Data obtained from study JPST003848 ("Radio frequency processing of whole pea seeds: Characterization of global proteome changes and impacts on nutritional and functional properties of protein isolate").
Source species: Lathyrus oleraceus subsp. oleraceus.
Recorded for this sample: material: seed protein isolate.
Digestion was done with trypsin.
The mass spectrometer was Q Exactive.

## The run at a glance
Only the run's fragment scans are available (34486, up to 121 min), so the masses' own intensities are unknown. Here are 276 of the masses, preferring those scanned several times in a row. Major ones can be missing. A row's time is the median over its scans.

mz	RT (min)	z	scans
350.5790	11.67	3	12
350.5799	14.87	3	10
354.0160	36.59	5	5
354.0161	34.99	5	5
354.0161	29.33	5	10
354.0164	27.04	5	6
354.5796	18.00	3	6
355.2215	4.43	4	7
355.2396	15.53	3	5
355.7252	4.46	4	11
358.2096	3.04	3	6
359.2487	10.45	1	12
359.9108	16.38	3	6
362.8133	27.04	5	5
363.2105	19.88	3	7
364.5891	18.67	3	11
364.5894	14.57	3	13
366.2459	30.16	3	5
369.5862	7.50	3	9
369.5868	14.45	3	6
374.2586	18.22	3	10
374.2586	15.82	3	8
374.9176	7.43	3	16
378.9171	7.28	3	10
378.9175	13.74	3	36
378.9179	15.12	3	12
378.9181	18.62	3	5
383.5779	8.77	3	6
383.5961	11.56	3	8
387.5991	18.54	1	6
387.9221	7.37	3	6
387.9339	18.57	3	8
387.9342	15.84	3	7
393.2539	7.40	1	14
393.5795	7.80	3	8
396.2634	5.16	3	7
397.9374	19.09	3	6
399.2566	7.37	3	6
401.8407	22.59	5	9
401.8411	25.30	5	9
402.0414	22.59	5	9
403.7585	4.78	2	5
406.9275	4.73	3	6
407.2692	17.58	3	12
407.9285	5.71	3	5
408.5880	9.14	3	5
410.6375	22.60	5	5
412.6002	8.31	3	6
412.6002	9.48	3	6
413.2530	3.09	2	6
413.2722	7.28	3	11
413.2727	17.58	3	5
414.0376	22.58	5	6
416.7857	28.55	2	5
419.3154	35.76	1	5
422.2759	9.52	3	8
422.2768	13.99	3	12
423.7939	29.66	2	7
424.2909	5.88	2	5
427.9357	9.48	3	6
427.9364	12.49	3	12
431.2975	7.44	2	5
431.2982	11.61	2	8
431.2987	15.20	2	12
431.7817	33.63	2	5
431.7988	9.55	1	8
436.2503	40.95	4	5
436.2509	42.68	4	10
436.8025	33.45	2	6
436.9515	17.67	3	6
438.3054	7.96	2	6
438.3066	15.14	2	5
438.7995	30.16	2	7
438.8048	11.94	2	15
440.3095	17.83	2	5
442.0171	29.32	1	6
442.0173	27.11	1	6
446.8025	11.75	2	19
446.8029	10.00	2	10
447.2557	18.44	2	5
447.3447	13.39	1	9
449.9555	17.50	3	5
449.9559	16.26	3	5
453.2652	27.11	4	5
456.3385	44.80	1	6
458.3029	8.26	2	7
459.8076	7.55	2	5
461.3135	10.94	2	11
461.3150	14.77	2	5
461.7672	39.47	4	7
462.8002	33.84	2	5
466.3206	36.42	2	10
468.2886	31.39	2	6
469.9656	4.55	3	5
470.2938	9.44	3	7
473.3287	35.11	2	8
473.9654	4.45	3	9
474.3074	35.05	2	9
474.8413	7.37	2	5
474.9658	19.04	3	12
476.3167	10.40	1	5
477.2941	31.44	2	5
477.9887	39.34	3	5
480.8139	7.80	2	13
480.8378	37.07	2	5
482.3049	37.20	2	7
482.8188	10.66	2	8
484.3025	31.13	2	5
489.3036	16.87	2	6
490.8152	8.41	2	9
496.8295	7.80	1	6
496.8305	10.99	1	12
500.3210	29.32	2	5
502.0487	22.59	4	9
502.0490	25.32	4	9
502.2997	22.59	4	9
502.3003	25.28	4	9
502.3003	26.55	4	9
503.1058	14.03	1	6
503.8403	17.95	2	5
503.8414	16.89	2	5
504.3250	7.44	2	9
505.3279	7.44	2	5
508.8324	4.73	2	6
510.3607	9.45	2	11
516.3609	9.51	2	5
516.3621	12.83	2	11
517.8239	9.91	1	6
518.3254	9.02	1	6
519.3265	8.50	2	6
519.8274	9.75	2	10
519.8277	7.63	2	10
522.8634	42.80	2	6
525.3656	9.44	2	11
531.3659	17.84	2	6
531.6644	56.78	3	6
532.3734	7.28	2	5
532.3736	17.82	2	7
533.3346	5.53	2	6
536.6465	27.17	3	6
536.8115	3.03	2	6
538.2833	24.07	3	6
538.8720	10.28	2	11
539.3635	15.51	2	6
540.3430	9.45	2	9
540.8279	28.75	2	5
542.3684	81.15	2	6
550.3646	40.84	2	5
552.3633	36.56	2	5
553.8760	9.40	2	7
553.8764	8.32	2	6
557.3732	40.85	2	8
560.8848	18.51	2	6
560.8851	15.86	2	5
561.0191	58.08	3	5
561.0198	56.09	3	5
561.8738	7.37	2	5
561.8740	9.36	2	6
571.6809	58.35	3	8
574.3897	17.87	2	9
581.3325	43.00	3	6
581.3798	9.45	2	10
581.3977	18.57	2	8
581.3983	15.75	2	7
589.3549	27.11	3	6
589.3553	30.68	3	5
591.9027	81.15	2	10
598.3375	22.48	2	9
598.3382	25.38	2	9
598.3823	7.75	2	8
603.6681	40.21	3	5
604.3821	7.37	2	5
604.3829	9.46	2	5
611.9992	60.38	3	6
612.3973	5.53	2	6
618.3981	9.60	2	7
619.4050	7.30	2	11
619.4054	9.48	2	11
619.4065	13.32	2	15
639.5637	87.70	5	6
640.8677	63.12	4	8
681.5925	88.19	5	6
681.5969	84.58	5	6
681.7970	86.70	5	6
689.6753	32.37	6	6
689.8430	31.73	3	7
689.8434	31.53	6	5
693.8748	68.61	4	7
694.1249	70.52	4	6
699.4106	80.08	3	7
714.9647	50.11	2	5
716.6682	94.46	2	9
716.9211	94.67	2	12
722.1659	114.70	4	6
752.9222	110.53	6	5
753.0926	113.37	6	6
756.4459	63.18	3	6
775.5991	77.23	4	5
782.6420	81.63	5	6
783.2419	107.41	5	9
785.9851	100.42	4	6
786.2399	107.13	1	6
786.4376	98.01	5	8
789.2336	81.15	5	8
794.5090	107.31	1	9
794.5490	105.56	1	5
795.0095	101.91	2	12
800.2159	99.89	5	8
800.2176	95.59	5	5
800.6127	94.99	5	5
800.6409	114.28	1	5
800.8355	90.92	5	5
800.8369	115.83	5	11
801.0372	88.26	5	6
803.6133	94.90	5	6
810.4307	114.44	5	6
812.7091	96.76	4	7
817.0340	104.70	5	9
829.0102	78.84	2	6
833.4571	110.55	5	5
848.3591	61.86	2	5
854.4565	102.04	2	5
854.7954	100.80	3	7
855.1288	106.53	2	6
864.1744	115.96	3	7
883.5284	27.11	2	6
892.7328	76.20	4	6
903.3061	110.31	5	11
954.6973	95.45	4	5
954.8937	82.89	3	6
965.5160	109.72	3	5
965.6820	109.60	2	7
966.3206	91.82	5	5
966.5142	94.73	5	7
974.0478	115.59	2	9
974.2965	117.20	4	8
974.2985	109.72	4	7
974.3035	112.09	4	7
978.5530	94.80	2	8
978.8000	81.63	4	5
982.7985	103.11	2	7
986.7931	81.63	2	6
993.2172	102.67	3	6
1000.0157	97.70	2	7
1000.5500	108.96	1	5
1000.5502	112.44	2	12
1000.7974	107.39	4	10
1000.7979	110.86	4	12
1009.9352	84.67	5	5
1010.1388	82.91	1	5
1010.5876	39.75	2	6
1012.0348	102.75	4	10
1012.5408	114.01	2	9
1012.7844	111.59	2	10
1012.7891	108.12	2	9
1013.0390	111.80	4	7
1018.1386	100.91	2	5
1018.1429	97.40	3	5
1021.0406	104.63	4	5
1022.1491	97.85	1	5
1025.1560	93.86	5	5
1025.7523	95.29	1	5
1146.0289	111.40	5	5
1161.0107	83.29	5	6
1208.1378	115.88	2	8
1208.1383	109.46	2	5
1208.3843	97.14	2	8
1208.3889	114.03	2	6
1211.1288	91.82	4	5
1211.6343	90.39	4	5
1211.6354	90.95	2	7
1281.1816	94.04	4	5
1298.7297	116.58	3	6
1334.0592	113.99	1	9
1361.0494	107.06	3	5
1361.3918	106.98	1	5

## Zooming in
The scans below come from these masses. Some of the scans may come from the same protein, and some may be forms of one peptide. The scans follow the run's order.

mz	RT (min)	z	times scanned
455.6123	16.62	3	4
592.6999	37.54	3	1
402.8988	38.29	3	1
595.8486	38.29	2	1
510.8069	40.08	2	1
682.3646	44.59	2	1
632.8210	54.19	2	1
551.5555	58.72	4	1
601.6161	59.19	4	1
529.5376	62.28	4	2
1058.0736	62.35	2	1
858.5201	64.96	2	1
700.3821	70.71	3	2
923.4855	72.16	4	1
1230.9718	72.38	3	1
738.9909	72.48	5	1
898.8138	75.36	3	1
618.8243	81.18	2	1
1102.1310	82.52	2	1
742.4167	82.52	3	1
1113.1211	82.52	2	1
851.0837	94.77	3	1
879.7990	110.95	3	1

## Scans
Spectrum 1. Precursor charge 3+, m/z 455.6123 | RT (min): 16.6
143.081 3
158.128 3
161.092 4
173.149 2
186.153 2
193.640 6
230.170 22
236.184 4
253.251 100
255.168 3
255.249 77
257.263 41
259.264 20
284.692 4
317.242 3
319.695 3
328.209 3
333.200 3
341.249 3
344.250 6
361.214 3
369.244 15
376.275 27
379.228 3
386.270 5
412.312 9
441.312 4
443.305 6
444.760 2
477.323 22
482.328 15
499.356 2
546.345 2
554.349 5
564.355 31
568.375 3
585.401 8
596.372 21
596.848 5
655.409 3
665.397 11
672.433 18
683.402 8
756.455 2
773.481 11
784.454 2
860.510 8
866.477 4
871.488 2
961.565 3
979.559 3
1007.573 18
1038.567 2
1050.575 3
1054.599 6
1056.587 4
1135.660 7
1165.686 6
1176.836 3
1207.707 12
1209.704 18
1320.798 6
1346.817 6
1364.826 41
Peptide candidates:
- [+229.1629]-RINSTSTK[+229.1629] 0.99
Protein: Seed linoleate 9S-lipoxygenase-3 (LOX1.3, P09918)
Assignments:
193.640	b1^2
230.170	cleaved tag
333.200	y4^2
376.275	y1
386.270	b1
444.760	b6^2
477.323	y2
482.328	b2-NH3
499.356	b2
546.345	y3-H2O
564.355	y3
585.401	a3
596.372	b3-NH3
665.397	y4
683.402	b4-NH3
784.454	b5-NH3
866.477	y6
871.488	b6-NH3
961.565	y7-H2O
979.559	y7
1364.826	p

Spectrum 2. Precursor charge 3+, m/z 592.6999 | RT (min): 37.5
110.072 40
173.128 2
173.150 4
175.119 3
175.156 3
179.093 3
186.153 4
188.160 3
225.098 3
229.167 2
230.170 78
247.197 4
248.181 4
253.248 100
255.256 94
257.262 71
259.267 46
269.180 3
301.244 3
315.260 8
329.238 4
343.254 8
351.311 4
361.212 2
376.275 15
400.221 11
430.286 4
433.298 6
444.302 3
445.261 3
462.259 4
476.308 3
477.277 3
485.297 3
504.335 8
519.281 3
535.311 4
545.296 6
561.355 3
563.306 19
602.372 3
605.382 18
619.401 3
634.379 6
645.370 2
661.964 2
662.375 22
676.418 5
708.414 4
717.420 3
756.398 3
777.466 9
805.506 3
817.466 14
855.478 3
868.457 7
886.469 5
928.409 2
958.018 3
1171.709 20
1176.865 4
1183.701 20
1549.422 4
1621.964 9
Peptide candidates:
- [+229.1629]-ISATK[+229.1629]PDATGK[+229.1629] 0.90
Protein: Seed linoleate 9S-lipoxygenase-3 (LOX1.3, P09918)
Assignments:
230.170	cleaved tag
315.260	a1
343.254	b1
376.275	y1
430.286	b2
433.298	y2
602.372	b4
605.382	y4
708.414	y10-H2O^2
717.420	y10^2
817.466	y6
1171.709	b7

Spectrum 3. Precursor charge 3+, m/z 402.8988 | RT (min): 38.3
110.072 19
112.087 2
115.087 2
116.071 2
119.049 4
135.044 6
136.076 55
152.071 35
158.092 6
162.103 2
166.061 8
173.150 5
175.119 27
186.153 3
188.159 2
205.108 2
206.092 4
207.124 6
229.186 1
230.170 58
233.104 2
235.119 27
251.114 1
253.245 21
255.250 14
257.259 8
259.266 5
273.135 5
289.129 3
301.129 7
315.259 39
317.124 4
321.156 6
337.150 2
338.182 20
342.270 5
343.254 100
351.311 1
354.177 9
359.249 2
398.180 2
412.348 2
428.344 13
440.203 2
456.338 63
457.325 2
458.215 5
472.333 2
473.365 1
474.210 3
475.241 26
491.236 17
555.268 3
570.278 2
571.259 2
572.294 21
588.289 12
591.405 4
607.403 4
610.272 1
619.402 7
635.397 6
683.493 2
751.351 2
Peptide candidates:
- [+229.1629]-LLYPH[+15.9949]YR 0.40
- [+229.1629]-LLYP[+15.9949]HYR 0.30
- something unlisted 0.30
Protein: Seed linoleate 9S-lipoxygenase-3 (LOX1.3, P09918), if the peptide is right
Assignments (best match):
110.072	imm H
112.087	imm R-NH3
136.076	imm Y
158.092	y1-NH3
175.119	y1
230.170	cleaved tag
251.114	internal-PH[+15.9949]
289.129	internal-H[+15.9949]Y-CO
315.259	a1
317.124	internal-H[+15.9949]Y
321.156	y2-NH3
338.182	y2
343.254	b1
428.344	a2
456.338	b2
474.210	y3-NH3
491.236	y3
570.278	y4-H2O
571.259	y4-NH3
588.289	y4
591.405	a3
619.402	b3
751.351	y5

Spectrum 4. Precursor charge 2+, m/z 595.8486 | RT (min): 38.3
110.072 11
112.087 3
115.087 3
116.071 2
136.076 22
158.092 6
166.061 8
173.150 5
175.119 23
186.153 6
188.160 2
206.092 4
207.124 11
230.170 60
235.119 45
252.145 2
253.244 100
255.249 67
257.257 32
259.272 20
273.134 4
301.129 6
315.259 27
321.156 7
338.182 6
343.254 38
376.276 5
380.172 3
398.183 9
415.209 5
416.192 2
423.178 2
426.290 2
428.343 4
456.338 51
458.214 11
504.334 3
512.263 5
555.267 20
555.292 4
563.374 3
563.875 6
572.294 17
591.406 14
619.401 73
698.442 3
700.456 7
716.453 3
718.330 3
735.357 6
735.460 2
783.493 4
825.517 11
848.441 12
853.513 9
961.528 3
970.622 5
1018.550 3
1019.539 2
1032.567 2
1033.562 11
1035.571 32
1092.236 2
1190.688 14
Peptide candidates:
- [+229.1629]-LLYPHYR 0.99
Protein: Seed linoleate 9S-lipoxygenase-3 (LOX1.3, P09918)
Assignments:
110.072	imm H
112.087	imm R-NH3
136.076	imm Y
158.092	y1-NH3
175.119	y1
207.124	internal-PH-CO
230.170	cleaved tag
235.119	internal-PH
273.134	internal-HY-CO
301.129	internal-HY
315.259	a1
321.156	y2-NH3
338.182	y2
343.254	b1
398.183	internal-YPH
428.343	a2
456.338	b2
458.214	y3-NH3
555.267	y4-NH3
572.294	y4
591.406	a3
619.401	b3
698.442	b4-H2O
716.453	b4
718.330	y5-NH3
735.357	y5
825.517	a5
848.441	y6
853.513	b5
1190.688	p

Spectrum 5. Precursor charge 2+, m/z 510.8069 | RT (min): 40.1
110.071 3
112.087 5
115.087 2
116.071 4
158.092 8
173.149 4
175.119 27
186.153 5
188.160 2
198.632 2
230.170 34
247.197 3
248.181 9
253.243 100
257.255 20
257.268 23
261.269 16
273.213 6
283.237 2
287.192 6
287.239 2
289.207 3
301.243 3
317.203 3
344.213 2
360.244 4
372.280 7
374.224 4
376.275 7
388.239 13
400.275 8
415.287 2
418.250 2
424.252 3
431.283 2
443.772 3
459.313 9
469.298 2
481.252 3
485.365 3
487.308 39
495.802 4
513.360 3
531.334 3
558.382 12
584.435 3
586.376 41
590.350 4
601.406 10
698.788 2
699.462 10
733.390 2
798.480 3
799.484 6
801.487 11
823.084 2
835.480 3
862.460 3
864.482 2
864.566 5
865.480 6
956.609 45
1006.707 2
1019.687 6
Peptide candidates:
- [+229.1629]-GTVVLM[+15.9949]R 0.98
Protein: Seed linoleate 9S-lipoxygenase-3 (LOX1.3, P09918) (or a close relative)
Assignments:
112.087	imm R-NH3
158.092	y1-NH3
175.119	y1
230.170	cleaved tag
287.192	b1
360.244	a2
388.239	b2
459.313	a3
469.298	b3-H2O
487.308	b3
558.382	a4
586.376	b4
699.462	b5

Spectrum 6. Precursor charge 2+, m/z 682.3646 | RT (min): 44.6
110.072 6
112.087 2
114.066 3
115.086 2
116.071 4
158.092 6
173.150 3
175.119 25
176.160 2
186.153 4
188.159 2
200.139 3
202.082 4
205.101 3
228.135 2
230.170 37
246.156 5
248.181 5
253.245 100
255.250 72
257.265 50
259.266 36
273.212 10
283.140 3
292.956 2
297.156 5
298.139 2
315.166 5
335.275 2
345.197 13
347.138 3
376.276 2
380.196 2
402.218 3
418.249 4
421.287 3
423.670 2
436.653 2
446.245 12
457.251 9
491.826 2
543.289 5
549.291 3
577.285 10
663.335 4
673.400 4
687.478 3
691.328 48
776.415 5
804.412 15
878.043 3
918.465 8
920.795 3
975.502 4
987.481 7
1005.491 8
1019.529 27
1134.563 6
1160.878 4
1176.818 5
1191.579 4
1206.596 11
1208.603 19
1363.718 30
Peptide candidates:
- [+229.1629]-DTMNINSLAR 0.99
Protein: Seed linoleate 9S-lipoxygenase-3 (LOX1.3, P09918)
Assignments:
112.087	imm R-NH3
158.092	y1-NH3
175.119	y1
230.170	cleaved tag
246.156	y2
297.156	internal-INS-H2O
315.166	internal-INS
345.197	b1
347.138	internal-TMN
418.249	a2
446.245	b2
543.289	y5-NH3
549.291	a3
577.285	b3
663.335	a4
673.400	y6
691.328	b4
776.415	a5
804.412	b5
987.481	b7-H2O
1005.491	b7
1019.529	y9
1363.718	p

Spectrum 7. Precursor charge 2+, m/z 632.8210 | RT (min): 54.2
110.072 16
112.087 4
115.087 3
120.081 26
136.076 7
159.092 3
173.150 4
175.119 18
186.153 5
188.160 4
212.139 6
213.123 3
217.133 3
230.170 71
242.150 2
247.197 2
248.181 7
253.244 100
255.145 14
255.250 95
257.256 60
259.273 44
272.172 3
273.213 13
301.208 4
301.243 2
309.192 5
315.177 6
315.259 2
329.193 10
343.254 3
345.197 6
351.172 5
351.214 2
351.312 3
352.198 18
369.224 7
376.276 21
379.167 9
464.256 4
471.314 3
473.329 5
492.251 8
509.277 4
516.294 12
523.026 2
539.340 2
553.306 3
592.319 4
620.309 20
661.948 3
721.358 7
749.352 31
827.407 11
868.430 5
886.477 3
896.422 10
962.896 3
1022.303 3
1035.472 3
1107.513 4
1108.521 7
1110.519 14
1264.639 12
Peptide candidates:
- [+229.1629]-C[+45.9877]LQEFPPR 0.90
Protein: Seed linoleate 9S-lipoxygenase-3 (LOX1.3, P09918)
Assignments:
112.087	imm R-NH3
120.081	imm F
175.119	y1
230.170	cleaved tag
255.145	y2-NH3
272.172	y2
351.172	a1
351.214	y3-H2O
352.198	y3-NH3
369.224	y3
379.167	b1
464.256	a2
492.251	b2
516.294	y4
592.319	a3
620.309	b3
721.358	a4
749.352	b4
868.430	a5
886.477	y7
896.422	b5
1264.639	p

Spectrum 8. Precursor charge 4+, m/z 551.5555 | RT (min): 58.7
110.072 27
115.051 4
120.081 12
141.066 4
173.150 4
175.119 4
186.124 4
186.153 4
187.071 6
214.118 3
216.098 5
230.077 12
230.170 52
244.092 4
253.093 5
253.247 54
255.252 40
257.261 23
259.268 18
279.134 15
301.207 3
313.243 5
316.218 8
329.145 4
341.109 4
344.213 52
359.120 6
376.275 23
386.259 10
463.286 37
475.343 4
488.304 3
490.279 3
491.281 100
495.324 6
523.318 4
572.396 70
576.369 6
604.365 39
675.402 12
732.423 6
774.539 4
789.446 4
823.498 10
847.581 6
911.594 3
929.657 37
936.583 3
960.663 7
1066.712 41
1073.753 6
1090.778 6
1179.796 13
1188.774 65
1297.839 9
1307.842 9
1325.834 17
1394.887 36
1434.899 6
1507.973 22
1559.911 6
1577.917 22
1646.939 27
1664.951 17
Peptide candidates:
- [+229.1629]-K[+229.1629]LFLLDHHDSIM[+15.9949]PY 0.95
Protein: Seed linoleate 9S-lipoxygenase-3 (LOX1.3, P09918)
Assignments:
110.072	imm H
120.081	imm F
230.170	cleaved tag
279.134	y2
488.304	b8^3
847.581	b3
960.663	b4
1073.753	b5
1188.774	b6
1297.839	a7
1325.834	b7
1559.911	b9-H2O
1577.917	b9
1646.939	b10-H2O
1664.951	b10

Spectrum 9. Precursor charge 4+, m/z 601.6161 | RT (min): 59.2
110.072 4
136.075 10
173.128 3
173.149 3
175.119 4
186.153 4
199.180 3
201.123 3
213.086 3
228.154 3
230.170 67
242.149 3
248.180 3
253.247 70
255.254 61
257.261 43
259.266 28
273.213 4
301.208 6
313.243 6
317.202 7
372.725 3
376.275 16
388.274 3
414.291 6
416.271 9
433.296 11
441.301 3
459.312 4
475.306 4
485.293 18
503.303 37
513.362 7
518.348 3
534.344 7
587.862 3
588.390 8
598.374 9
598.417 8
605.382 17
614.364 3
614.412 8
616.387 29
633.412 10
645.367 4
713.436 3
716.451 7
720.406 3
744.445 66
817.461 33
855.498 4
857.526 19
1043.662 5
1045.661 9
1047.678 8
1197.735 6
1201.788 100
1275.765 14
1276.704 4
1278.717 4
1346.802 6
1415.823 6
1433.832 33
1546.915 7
Against scan 2, the neutral mass is about 627.36 Da heavier. The peaks in common include scan 2's y1, y2, y4 and y6.
Peptide candidates:
- [+229.1629]-SVSLQLISATK[+229.1629]PDATGK[+229.1629] 0.99
Protein: Seed linoleate 9S-lipoxygenase-3 (LOX1.3, P09918)
Assignments:
230.170	cleaved tag
317.202	b1
376.275	y1
388.274	a2
416.271	b2
433.296	y2
475.306	a3
485.293	b3-H2O
503.303	b3
534.344	y3
587.862	y7^2
588.390	a4
598.374	b4-H2O
605.382	y4
616.387	b4
716.451	a5
720.406	y5
744.445	b5
817.461	y6
857.526	b6
1275.765	y8
1346.802	y9
1415.823	y10-H2O
1433.832	y10
1546.915	y11

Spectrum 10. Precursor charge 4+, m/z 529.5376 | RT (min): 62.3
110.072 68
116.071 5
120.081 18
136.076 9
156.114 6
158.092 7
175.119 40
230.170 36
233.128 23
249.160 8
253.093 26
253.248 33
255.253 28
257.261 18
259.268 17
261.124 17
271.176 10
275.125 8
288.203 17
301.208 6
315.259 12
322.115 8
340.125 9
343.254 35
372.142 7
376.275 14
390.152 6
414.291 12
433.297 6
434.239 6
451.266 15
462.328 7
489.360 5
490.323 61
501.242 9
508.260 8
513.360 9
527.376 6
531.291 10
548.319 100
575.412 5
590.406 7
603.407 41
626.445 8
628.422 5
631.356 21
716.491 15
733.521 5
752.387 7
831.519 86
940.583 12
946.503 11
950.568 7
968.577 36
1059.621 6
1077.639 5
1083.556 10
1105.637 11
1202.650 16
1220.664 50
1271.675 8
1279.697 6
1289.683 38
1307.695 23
Peptide candidates:
- [+229.1629]-LFLLDHHDSIM[+15.9949]PYLR 0.65
- [+229.1629]-LFILDHHDSLM[+15.9949]PYLR 0.35
Protein: Seed linoleate 9S-lipoxygenase-3 (LOX1.3, P09918)
Assignments (best match):
110.072	imm H
120.081	imm F
136.076	imm Y
158.092	y1-NH3
175.119	y1
230.170	cleaved tag
233.128	internal-PY-CO
253.093	internal-DH
261.124	internal-PY
271.176	y2-NH3
275.125	internal-HH
288.203	y2
315.259	a1
322.115	internal-HDS-H2O
340.125	internal-HDS
343.254	b1
390.152	internal-DHH
434.239	y3-NH3
451.266	y3
462.328	a2
490.323	b2
531.291	y4-NH3
548.319	y4
575.412	a3
603.407	b3
631.356	y5-CH4SO
716.491	b4
831.519	b5
940.583	a6
946.503	y8-CH4SO
950.568	b6-H2O
968.577	b6
1077.639	a7
1083.556	y9-CH4SO
1105.637	b7
1202.650	b8-H2O
1220.664	b8
1279.697	a9
1289.683	b9-H2O
1307.695	b9

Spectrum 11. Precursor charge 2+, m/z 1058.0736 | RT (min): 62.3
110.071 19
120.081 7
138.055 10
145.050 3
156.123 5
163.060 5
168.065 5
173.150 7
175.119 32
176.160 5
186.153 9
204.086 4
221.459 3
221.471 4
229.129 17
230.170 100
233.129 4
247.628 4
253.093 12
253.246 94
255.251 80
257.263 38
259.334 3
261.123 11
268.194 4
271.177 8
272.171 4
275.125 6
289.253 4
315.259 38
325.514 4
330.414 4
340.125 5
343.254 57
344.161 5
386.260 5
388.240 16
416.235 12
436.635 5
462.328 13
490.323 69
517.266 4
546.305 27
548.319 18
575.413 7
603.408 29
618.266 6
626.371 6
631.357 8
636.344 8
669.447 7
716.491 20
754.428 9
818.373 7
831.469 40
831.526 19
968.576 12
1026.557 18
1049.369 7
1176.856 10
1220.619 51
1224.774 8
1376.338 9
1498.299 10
Peptide candidates:
- [+229.1629]-LFLLDHHDSIM[+15.9949]PYLR 0.65
- [+229.1629]-LFILDHHDSLM[+15.9949]PYLR 0.35
Protein: Seed linoleate 9S-lipoxygenase-3 (LOX1.3, P09918)
Assignments (best match):
110.071	imm H
120.081	imm F
175.119	y1
230.170	cleaved tag
271.177	y2-NH3
315.259	a1
340.125	internal-HDS
343.254	b1
462.328	a2
490.323	b2
548.319	y4
575.413	a3
603.408	b3
631.357	y5-CH4SO
716.491	b4
831.469	y7-CH4SO
968.576	b6
1220.619	y10-CH4SO

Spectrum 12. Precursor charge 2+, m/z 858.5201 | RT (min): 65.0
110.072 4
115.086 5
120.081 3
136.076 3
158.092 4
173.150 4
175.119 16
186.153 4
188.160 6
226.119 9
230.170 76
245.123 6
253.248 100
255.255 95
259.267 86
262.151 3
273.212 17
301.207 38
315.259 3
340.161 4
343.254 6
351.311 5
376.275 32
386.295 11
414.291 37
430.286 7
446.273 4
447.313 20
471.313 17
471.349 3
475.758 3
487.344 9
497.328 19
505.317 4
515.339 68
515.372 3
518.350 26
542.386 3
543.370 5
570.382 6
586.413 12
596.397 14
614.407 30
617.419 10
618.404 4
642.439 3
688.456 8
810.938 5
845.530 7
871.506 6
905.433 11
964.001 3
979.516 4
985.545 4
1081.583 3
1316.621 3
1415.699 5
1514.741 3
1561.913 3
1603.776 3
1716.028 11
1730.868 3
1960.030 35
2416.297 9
Peptide candidates:
- [+229.1629]-LSLVNDGGIIEK[+229.1629] 0.90
Protein: Seed linoleate 9S-lipoxygenase-3 (LOX1.3, P09918)
Assignments:
230.170	cleaved tag
315.259	a1
343.254	b1
376.275	y1
430.286	b2
505.317	y2
515.372	a3
543.370	b3
618.404	y3
642.439	b4
845.530	y6
871.506	b6
985.545	b8
1716.028	p

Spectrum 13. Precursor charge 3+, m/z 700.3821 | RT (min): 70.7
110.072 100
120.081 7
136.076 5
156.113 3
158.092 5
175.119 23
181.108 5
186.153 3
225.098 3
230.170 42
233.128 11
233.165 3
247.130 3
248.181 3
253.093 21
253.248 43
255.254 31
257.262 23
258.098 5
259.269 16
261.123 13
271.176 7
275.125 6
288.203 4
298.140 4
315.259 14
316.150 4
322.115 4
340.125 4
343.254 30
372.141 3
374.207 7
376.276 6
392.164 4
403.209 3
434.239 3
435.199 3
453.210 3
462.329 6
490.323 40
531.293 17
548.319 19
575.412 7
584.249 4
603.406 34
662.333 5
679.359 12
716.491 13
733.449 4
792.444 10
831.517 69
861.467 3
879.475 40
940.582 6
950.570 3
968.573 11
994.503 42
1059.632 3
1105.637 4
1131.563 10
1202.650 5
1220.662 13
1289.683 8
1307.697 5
Peptide candidates:
- [+229.1629]-LFLLDHHDSIMPYLR 0.65
- [+229.1629]-LFILDHHDSLMPYLR 0.35
Protein: Seed linoleate 9S-lipoxygenase-3 (LOX1.3, P09918)
Assignments (best match):
110.072	imm H
120.081	imm F
136.076	imm Y
158.092	y1-NH3
175.119	y1
225.098	internal-DH-CO
230.170	cleaved tag
233.128	internal-PY-CO
247.130	internal-HH-CO
253.093	internal-DH
261.123	internal-PY
271.176	y2-NH3
275.125	internal-HH
288.203	y2
298.140	internal-DSI-H2O
315.259	a1
316.150	internal-DSI
322.115	internal-HDS-H2O
340.125	internal-HDS
343.254	b1
374.207	internal-PYL
392.164	internal-MPY
434.239	y3-NH3
453.210	internal-HDSI
462.329	a2
490.323	b2
531.293	y4-NH3
548.319	y4
575.412	a3
603.406	b3
662.333	y5-NH3
679.359	y5
716.491	b4
792.444	y6
831.517	b5
861.467	y7-H2O
879.475	y7
940.582	a6
950.570	b6-H2O
968.573	b6
994.503	y8
1105.637	b7
1131.563	y9
1202.650	b8-H2O
1220.662	b8
1289.683	b9-H2O
1307.697	b9

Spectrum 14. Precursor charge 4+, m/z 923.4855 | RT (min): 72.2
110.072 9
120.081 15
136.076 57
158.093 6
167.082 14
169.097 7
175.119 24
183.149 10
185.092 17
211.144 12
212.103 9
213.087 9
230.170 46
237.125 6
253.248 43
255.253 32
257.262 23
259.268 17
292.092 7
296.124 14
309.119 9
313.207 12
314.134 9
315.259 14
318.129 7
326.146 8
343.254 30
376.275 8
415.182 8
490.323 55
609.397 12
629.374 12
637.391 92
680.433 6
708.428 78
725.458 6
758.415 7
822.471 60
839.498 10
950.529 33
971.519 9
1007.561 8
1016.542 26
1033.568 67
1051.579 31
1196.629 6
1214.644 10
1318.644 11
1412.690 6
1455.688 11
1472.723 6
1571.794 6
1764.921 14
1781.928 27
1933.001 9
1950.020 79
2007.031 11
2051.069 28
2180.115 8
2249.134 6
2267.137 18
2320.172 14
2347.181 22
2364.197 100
Peptide candidates:
- [+229.1629]-IFFANQTYLPSETPAPLVHYREEELNNLR 0.99
Protein: Seed linoleate 9S-lipoxygenase-3 (LOX1.3, P09918)
Assignments:
110.072	imm H
120.081	imm F
136.076	imm Y
158.093	y1-NH3
167.082	internal-PS-H2O
169.097	internal-PA
175.119	y1
183.149	internal-LP-CO
185.092	internal-PS
211.144	internal-LP
230.170	cleaved tag
296.124	internal-PSE-H2O
314.134	internal-PSE
315.259	a1
318.129	internal-SET
343.254	b1
415.182	internal-PSET
490.323	b2
609.397	a3
629.374	y5
637.391	b3
680.433	a4
708.428	b4
758.415	y6
822.471	b5
950.529	b6
1033.568	b7-H2O
1051.579	b7
1196.629	b8-H2O
1214.644	b8
1318.644	y10-NH3
1455.688	y11-NH3
1472.723	y11
1571.794	y12
1781.928	y14
1933.001	y16-NH3
1950.020	y16
2007.031	b16
2051.069	y17
2180.115	y18
2249.134	y19-H2O
2267.137	y19
2347.181	y20-NH3
2364.197	y20

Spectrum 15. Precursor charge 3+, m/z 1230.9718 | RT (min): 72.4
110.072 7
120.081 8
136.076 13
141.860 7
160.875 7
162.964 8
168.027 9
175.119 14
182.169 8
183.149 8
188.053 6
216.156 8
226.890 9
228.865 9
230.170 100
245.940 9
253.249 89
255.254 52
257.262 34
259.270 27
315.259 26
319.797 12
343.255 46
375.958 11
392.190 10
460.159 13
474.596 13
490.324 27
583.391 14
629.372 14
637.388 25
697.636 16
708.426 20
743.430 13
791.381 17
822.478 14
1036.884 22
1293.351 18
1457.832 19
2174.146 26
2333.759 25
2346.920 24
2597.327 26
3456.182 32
The same neutral mass as scan 14, in a different charge state and at about the same time. Shared peaks include that scan's b1, b2, b3, b4, b5, y1 and y5.
Peptide candidates:
- [+229.1629]-IFFANQTYLPSETPAPLVHYREEELNNLR 0.90
Protein: Seed linoleate 9S-lipoxygenase-3 (LOX1.3, P09918)
Assignments:
110.072	imm H
120.081	imm F
136.076	imm Y
175.119	y1
230.170	cleaved tag
315.259	a1
343.255	b1
490.324	b2
629.372	y5
637.388	b3
708.426	b4
822.478	b5

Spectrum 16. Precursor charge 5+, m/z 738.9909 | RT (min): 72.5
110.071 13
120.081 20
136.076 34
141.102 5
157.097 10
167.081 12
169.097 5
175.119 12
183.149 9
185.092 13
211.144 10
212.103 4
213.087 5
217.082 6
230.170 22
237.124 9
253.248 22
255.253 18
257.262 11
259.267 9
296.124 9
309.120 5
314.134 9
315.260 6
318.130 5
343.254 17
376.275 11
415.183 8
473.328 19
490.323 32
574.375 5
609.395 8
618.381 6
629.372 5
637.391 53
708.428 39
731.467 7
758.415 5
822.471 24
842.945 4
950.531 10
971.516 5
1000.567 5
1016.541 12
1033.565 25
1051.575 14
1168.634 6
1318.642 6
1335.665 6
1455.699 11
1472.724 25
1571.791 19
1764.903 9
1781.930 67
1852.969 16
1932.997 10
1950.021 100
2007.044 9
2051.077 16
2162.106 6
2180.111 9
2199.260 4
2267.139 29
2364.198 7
The same neutral mass as scan 14, in a different charge state and at about the same time. Shared peaks include scan 14's y11, y12, y14, y16, y17, y18, y19 and y20.
Peptide candidates:
- [+229.1629]-IFFANQTYLPSETPAPLVHYREEELNNLR 0.99
Protein: Seed linoleate 9S-lipoxygenase-3 (LOX1.3, P09918)
Assignments:
110.071	imm H
120.081	imm F
136.076	imm Y
141.102	internal-PA-CO
157.097	internal-PS-CO
167.081	internal-PS-H2O
169.097	internal-PA
175.119	y1
183.149	internal-LP-CO
185.092	internal-PS
211.144	internal-LP
217.082	internal-SE
230.170	cleaved tag
296.124	internal-PSE-H2O
314.134	internal-PSE
315.260	a1
318.130	internal-SET
343.254	b1
415.183	internal-PSET
490.323	b2
609.395	a3
629.372	y5
637.391	b3
708.428	b4
758.415	y6
822.471	b5
842.945	y13^2
950.531	b6
1033.565	b7-H2O
1051.575	b7
1318.642	y10-NH3
1335.665	y10
1455.699	y11-NH3
1472.724	y11
1571.791	y12
1764.903	y14-NH3
1781.930	y14
1852.969	y15
1932.997	y16-NH3
1950.021	y16
2007.044	b16
2051.077	y17
2162.106	y18-H2O
2180.111	y18
2267.139	y19
2364.198	y20

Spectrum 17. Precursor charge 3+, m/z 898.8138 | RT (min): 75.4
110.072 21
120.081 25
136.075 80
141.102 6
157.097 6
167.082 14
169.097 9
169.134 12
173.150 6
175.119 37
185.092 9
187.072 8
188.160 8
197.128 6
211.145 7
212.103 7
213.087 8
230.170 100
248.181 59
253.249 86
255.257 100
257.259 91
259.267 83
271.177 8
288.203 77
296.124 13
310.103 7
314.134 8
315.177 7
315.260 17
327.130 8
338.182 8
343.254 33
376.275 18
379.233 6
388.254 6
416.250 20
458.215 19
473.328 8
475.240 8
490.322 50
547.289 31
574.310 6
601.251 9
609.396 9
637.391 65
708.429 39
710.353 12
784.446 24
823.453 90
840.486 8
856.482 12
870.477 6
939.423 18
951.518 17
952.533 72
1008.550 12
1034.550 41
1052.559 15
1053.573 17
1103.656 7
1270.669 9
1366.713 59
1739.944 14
Relative to scan 15, the neutral mass is about 996.47 Da lighter. Shared peaks include that scan's b1, b2, b3, b4 and y1.
Peptide candidates:
- [+229.1629]-IFFAN[+0.9840]QTYLPSETPAPLVHYR 0.99
Protein: Seed linoleate 9S-lipoxygenase-3 (LOX1.3, P09918)
Assignments:
110.072	imm H
120.081	imm F
136.075	imm Y
141.102	internal-PA-CO
157.097	internal-PS-CO
167.082	internal-PS-H2O
169.097	internal-PA
175.119	y1
185.092	internal-PS
187.072	internal-AN[+0.9840]
211.145	internal-LP
230.170	cleaved tag
296.124	internal-PSE-H2O
314.134	internal-PSE
315.260	a1
338.182	y2
343.254	b1
379.233	internal-PAPL
458.215	y3-NH3
475.240	y3
490.322	b2
574.310	y4
609.396	a3
637.391	b3
708.429	b4
784.446	y6
823.453	b5
951.518	b6
952.533	y8
1034.550	b7-H2O
1052.559	b7
1053.573	y9
1366.713	y12

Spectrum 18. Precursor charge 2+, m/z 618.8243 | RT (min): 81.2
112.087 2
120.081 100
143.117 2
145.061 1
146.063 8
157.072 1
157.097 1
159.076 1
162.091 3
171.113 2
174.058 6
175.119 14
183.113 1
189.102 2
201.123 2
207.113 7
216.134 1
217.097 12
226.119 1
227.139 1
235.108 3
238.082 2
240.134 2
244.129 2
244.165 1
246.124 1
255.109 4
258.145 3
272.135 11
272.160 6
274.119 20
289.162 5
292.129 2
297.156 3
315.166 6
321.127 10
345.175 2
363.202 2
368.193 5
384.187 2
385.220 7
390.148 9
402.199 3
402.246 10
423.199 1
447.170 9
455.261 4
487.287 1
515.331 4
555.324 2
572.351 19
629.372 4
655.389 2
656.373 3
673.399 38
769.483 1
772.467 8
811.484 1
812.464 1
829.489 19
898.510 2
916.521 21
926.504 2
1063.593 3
Peptide candidates:
- [+42.0106]-MFSGVTGILNR 0.99
Protein: Seed linoleate 9S-lipoxygenase-3 (LOX1.3, P09918)
Assignments:
112.087	imm R-NH3
120.081	imm F
143.117	internal-GI-CO
145.061	internal-SG
146.063	a1
157.097	internal-GV
159.076	internal-TG
171.113	internal-GI
174.058	b1
175.119	y1
183.113	internal-VT-H2O
201.123	internal-VT
207.113	internal-FS-CO
217.097	internal-FS-H2O
226.119	internal-SGV-H2O
235.108	internal-FS
240.134	internal-GVT-H2O
244.129	internal-SGV
258.145	internal-GVT
272.135	y2-NH3
272.160	internal-TGI
274.119	internal-FSG-H2O
289.162	y2
292.129	internal-FSG
315.166	internal-GVTG
321.127	b2
345.175	internal-SGVT
385.220	y3-NH3
390.148	b3-H2O
402.246	y3
447.170	b4-H2O
515.331	y4
555.324	y5-NH3
572.351	y5
655.389	y6-H2O
656.373	y6-NH3
673.399	y6
772.467	y7
811.484	y8-H2O
812.464	y8-NH3
829.489	y8
898.510	y9-H2O
916.521	y9
1063.593	y10

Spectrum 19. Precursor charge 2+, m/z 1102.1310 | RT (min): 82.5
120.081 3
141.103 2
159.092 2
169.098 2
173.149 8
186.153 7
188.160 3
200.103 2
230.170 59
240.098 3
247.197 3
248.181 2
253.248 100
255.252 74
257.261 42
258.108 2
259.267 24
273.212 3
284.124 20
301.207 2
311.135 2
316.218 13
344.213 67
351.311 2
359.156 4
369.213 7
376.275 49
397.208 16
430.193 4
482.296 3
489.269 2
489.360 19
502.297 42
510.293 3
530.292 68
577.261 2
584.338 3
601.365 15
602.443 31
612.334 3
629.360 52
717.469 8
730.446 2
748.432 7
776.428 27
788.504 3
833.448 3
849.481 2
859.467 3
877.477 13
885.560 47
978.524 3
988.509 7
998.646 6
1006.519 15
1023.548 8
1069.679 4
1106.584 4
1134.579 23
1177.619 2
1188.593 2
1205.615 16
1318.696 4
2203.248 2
Peptide candidates:
- [+229.1629]-NWVFTEQALPADLIK[+229.1629] 0.99
Protein: Seed linoleate 9S-lipoxygenase-3 (LOX1.3, P09918)
Assignments:
120.081	imm F
141.103	internal-PA-CO
159.092	imm W
169.098	internal-PA
200.103	internal-QA
230.170	cleaved tag
240.098	internal-EQ-H2O
258.108	internal-EQ
284.124	internal-PAD
316.218	a1
344.213	b1
359.156	internal-TEQ
376.275	y1
397.208	internal-LPAD
430.193	internal-TEQA
489.360	y2
502.297	a2
510.293	internal-PADLI
530.292	b2
601.365	a3
602.443	y3
612.334	b3-NH3
629.360	b3
717.469	y4
748.432	a4
776.428	b4
788.504	y5
849.481	a5
859.467	b5-H2O
877.477	b5
885.560	y6
978.524	a6
988.509	b6-H2O
998.646	y7
1006.519	b6
1069.679	y8
1106.584	a7
1134.579	b7
1177.619	a8
1188.593	b8-NH3
1205.615	b8
1318.696	b9
2203.248	p

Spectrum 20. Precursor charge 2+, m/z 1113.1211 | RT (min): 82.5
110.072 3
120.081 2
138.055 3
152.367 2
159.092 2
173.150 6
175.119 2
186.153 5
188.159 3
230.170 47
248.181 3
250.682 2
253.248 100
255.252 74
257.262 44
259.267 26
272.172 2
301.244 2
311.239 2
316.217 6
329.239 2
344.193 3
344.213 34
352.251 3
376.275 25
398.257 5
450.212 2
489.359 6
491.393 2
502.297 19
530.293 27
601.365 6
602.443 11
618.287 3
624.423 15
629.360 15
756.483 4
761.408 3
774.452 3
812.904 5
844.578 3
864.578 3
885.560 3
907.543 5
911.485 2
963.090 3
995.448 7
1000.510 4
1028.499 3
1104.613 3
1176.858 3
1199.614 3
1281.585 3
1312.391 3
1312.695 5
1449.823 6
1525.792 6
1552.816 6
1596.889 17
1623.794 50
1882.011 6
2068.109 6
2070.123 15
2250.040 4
Relative to scan 19, this peptide measures about 21.98 Da heavier. Shared peaks include scan 19's b1, b2, b3, y1, y2, y3 and y6. Moved by the same mass: scan 19's b6 to 1028.499.
Peptide candidates:
- [+229.1629]-NWVFTEQALPADLIK[+229.1629] + a sodium ion in place of a proton (+21.982 Da) (site open) 0.90
Protein: Seed linoleate 9S-lipoxygenase-3 (LOX1.3, P09918)
Assignments:
120.081	imm F
159.092	imm W
230.170	cleaved tag
316.217	a1
344.213	b1
376.275	y1
489.359	y2
502.297	a2
530.293	b2
601.365	a3
602.443	y3
629.360	b3
885.560	y6
1000.510	a6
1028.499	b6
1104.613	p-NH3^2
1449.823	y11
1596.889	y12
1623.794	b12
1882.011	y14

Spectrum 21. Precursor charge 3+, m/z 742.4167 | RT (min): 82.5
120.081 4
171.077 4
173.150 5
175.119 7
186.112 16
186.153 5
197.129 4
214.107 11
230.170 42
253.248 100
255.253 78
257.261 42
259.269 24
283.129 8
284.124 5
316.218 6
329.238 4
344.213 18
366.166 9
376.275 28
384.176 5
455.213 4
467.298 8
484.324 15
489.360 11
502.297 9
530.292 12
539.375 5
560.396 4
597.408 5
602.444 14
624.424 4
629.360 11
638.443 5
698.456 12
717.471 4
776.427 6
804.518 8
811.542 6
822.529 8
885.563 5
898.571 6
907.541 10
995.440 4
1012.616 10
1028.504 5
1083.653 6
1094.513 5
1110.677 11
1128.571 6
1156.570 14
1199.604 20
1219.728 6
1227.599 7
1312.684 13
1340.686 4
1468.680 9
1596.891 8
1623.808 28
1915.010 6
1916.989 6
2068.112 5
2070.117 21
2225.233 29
The same neutral mass as scan 20, at another charge and at about the same time. Shared peaks include that scan's b3, b6, b12, y1, y2, y3, y6 and y12.
Peptide candidates:
- [+229.1629]-NWVFTEQALPADLIK[+229.1629] + a sodium ion in place of a proton (+21.982 Da) (site open) 0.90
Protein: Seed linoleate 9S-lipoxygenase-3 (LOX1.3, P09918)
Assignments:
120.081	imm F
230.170	cleaved tag
284.124	internal-PAD
316.218	a1
344.213	b1
376.275	y1
489.360	y2
502.297	a2
530.292	b2
602.444	y3
629.360	b3
717.471	y4
776.427	b4
885.563	y6
1028.504	b6
1128.571	a7
1156.570	b7
1199.604	a8
1227.599	b8
1312.684	a9
1340.686	b9
1596.891	y12
1623.808	b12
2225.233	p

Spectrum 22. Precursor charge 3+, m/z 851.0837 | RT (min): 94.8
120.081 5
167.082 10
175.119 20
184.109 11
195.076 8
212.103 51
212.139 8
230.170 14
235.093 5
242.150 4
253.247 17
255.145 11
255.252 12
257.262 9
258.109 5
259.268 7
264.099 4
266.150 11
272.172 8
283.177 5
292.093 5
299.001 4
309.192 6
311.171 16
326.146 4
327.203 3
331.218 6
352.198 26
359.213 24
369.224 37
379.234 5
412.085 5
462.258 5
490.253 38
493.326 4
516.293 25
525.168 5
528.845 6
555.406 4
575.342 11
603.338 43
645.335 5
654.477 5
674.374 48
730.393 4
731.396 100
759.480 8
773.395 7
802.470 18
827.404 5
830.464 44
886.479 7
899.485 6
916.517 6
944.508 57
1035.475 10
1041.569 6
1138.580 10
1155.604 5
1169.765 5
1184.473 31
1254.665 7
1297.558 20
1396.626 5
Relative to scan 7, the neutral mass is about 1286.60 Da heavier. The peaks in common include scan 7's y1, y2, y3, y4 and y7.
Peptide candidates:
- [+229.1629]-EMLAGVNPNVIC[+45.9877]C[+45.9877]LQEFPPR 0.90
Protein: Seed linoleate 9S-lipoxygenase-3 (LOX1.3, P09918)
Assignments:
120.081	imm F
175.119	y1
184.109	internal-NP-CO
212.103	internal-NP
230.170	cleaved tag
242.150	internal-LQ
255.145	y2-NH3
258.109	internal-QE
272.172	y2
299.001	internal-C[+45.9877]C[+45.9877]
311.171	internal-VNP
326.146	internal-NPN
327.203	internal-NVI
331.218	a1
352.198	y3-NH3
359.213	b1
369.224	y3
412.085	internal-IC[+45.9877]C[+45.9877]
462.258	a2
490.253	b2
516.293	y4
525.168	internal-IC[+45.9877]C[+45.9877]L
575.342	a3
603.338	b3
645.335	y5
674.374	b4
731.396	b5
773.395	y6
802.470	a6
830.464	b6
886.479	y7
916.517	a7
944.508	b7
1035.475	y8
1041.569	b8
1138.580	b9-NH3
1155.604	b9
1184.473	y9
1254.665	b10
1297.558	y10
1396.626	y11

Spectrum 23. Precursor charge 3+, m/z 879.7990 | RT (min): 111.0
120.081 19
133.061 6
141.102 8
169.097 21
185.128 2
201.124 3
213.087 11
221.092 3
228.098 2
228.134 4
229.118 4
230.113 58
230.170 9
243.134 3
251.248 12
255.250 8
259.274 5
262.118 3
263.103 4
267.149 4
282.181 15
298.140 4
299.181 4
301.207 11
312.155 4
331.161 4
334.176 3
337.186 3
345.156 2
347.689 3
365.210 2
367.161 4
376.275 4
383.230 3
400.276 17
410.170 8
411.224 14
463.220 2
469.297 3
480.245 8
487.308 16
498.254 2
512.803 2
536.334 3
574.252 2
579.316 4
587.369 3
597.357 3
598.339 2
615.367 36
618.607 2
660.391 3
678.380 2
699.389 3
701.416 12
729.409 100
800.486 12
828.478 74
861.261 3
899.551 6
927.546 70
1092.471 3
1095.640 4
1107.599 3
Peptide candidates:
- [+229.1629]-AVSQNVVPALESVFFDLNFTPN 0.99
Protein: Seed linoleate 9S-lipoxygenase-3 (LOX1.3, P09918)
Assignments:
120.081	imm F
133.061	y1
141.102	internal-PA-CO
169.097	internal-PA
185.128	internal-AL
201.124	internal-DL-CO
213.087	y2-NH3
228.134	internal-LN
229.118	internal-DL
230.113	y2
230.170	cleaved tag
243.134	internal-LE
262.118	internal-NF
263.103	internal-FD
282.181	internal-PAL
301.207	b1
331.161	y3
334.176	internal-SVF
400.276	b2
410.170	internal-FFD
411.224	internal-PALE
463.220	internal-ESVF
469.297	b3-H2O
487.308	b3
498.254	internal-PALES
587.369	a4
597.357	b4-H2O
598.339	b4-NH3
615.367	b4
701.416	a5
729.409	b5
800.486	a6
828.478	b6
899.551	a7
927.546	b7
1095.640	b9

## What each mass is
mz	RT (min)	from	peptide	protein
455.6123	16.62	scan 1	[+229.1629]-RINSTSTK[+229.1629]	LOX1.3
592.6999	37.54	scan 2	[+229.1629]-ISATK[+229.1629]PDATGK[+229.1629]	LOX1.3
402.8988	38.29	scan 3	[+229.1629]-LLYPH[+15.9949]YR (only a guess)	LOX1.3, if the peptide is right
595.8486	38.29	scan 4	[+229.1629]-LLYPHYR	LOX1.3
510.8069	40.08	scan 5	[+229.1629]-GTVVLM[+15.9949]R	LOX1.3 (or a close relative)
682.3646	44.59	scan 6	[+229.1629]-DTMNINSLAR	LOX1.3
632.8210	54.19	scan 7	[+229.1629]-C[+45.9877]LQEFPPR	LOX1.3
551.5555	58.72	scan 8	[+229.1629]-K[+229.1629]LFLLDHHDSIM[+15.9949]PY	LOX1.3
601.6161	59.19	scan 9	[+229.1629]-SVSLQLISATK[+229.1629]PDATGK[+229.1629]	LOX1.3
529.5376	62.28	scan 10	[+229.1629]-LFLLDHHDSIM[+15.9949]PYLR (I or L uncertain)	LOX1.3
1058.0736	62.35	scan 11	[+229.1629]-LFLLDHHDSIM[+15.9949]PYLR (I or L uncertain)	LOX1.3
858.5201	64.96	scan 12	[+229.1629]-LSLVNDGGIIEK[+229.1629]	LOX1.3
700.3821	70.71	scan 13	[+229.1629]-LFLLDHHDSIMPYLR (I or L uncertain)	LOX1.3
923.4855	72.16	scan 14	[+229.1629]-IFFANQTYLPSETPAPLVHYREEELNNLR	LOX1.3
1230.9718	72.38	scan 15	[+229.1629]-IFFANQTYLPSETPAPLVHYREEELNNLR	LOX1.3
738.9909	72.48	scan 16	[+229.1629]-IFFANQTYLPSETPAPLVHYREEELNNLR	LOX1.3
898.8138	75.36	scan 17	[+229.1629]-IFFAN[+0.9840]QTYLPSETPAPLVHYR	LOX1.3
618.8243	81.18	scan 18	[+42.0106]-MFSGVTGILNR	LOX1.3
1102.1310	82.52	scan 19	[+229.1629]-NWVFTEQALPADLIK[+229.1629]	LOX1.3
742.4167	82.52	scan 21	[+229.1629]-NWVFTEQALPADLIK[+229.1629] with a sodium ion in place of a proton (+21.982 Da) (unlocalised)	LOX1.3
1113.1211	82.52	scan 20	[+229.1629]-NWVFTEQALPADLIK[+229.1629] + a sodium ion in place of a proton (+21.982 Da) (site open)	LOX1.3
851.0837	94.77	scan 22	[+229.1629]-EMLAGVNPNVIC[+45.9877]C[+45.9877]LQEFPPR	LOX1.3
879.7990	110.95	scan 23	[+229.1629]-AVSQNVVPALESVFFDLNFTPN	LOX1.3

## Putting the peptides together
- Scans 1, 2, 4, 5, 6, 7, 8, 9, 10, 11, 12, 13, 14, 15, 16, 17, 18, 19, 20, 21, 22 and 23: 16 peptides of Seed linoleate 9S-lipoxygenase-3 (LOX1.3, P09918). These scans cover residues 1-11, 17-23, 60-76, 163-191, 282-303, 371-390, 427-450, 550-578 and 596-610 of its 861 residues. 1 of the peptides could also come from a close relative. Scan 3 may belong here too.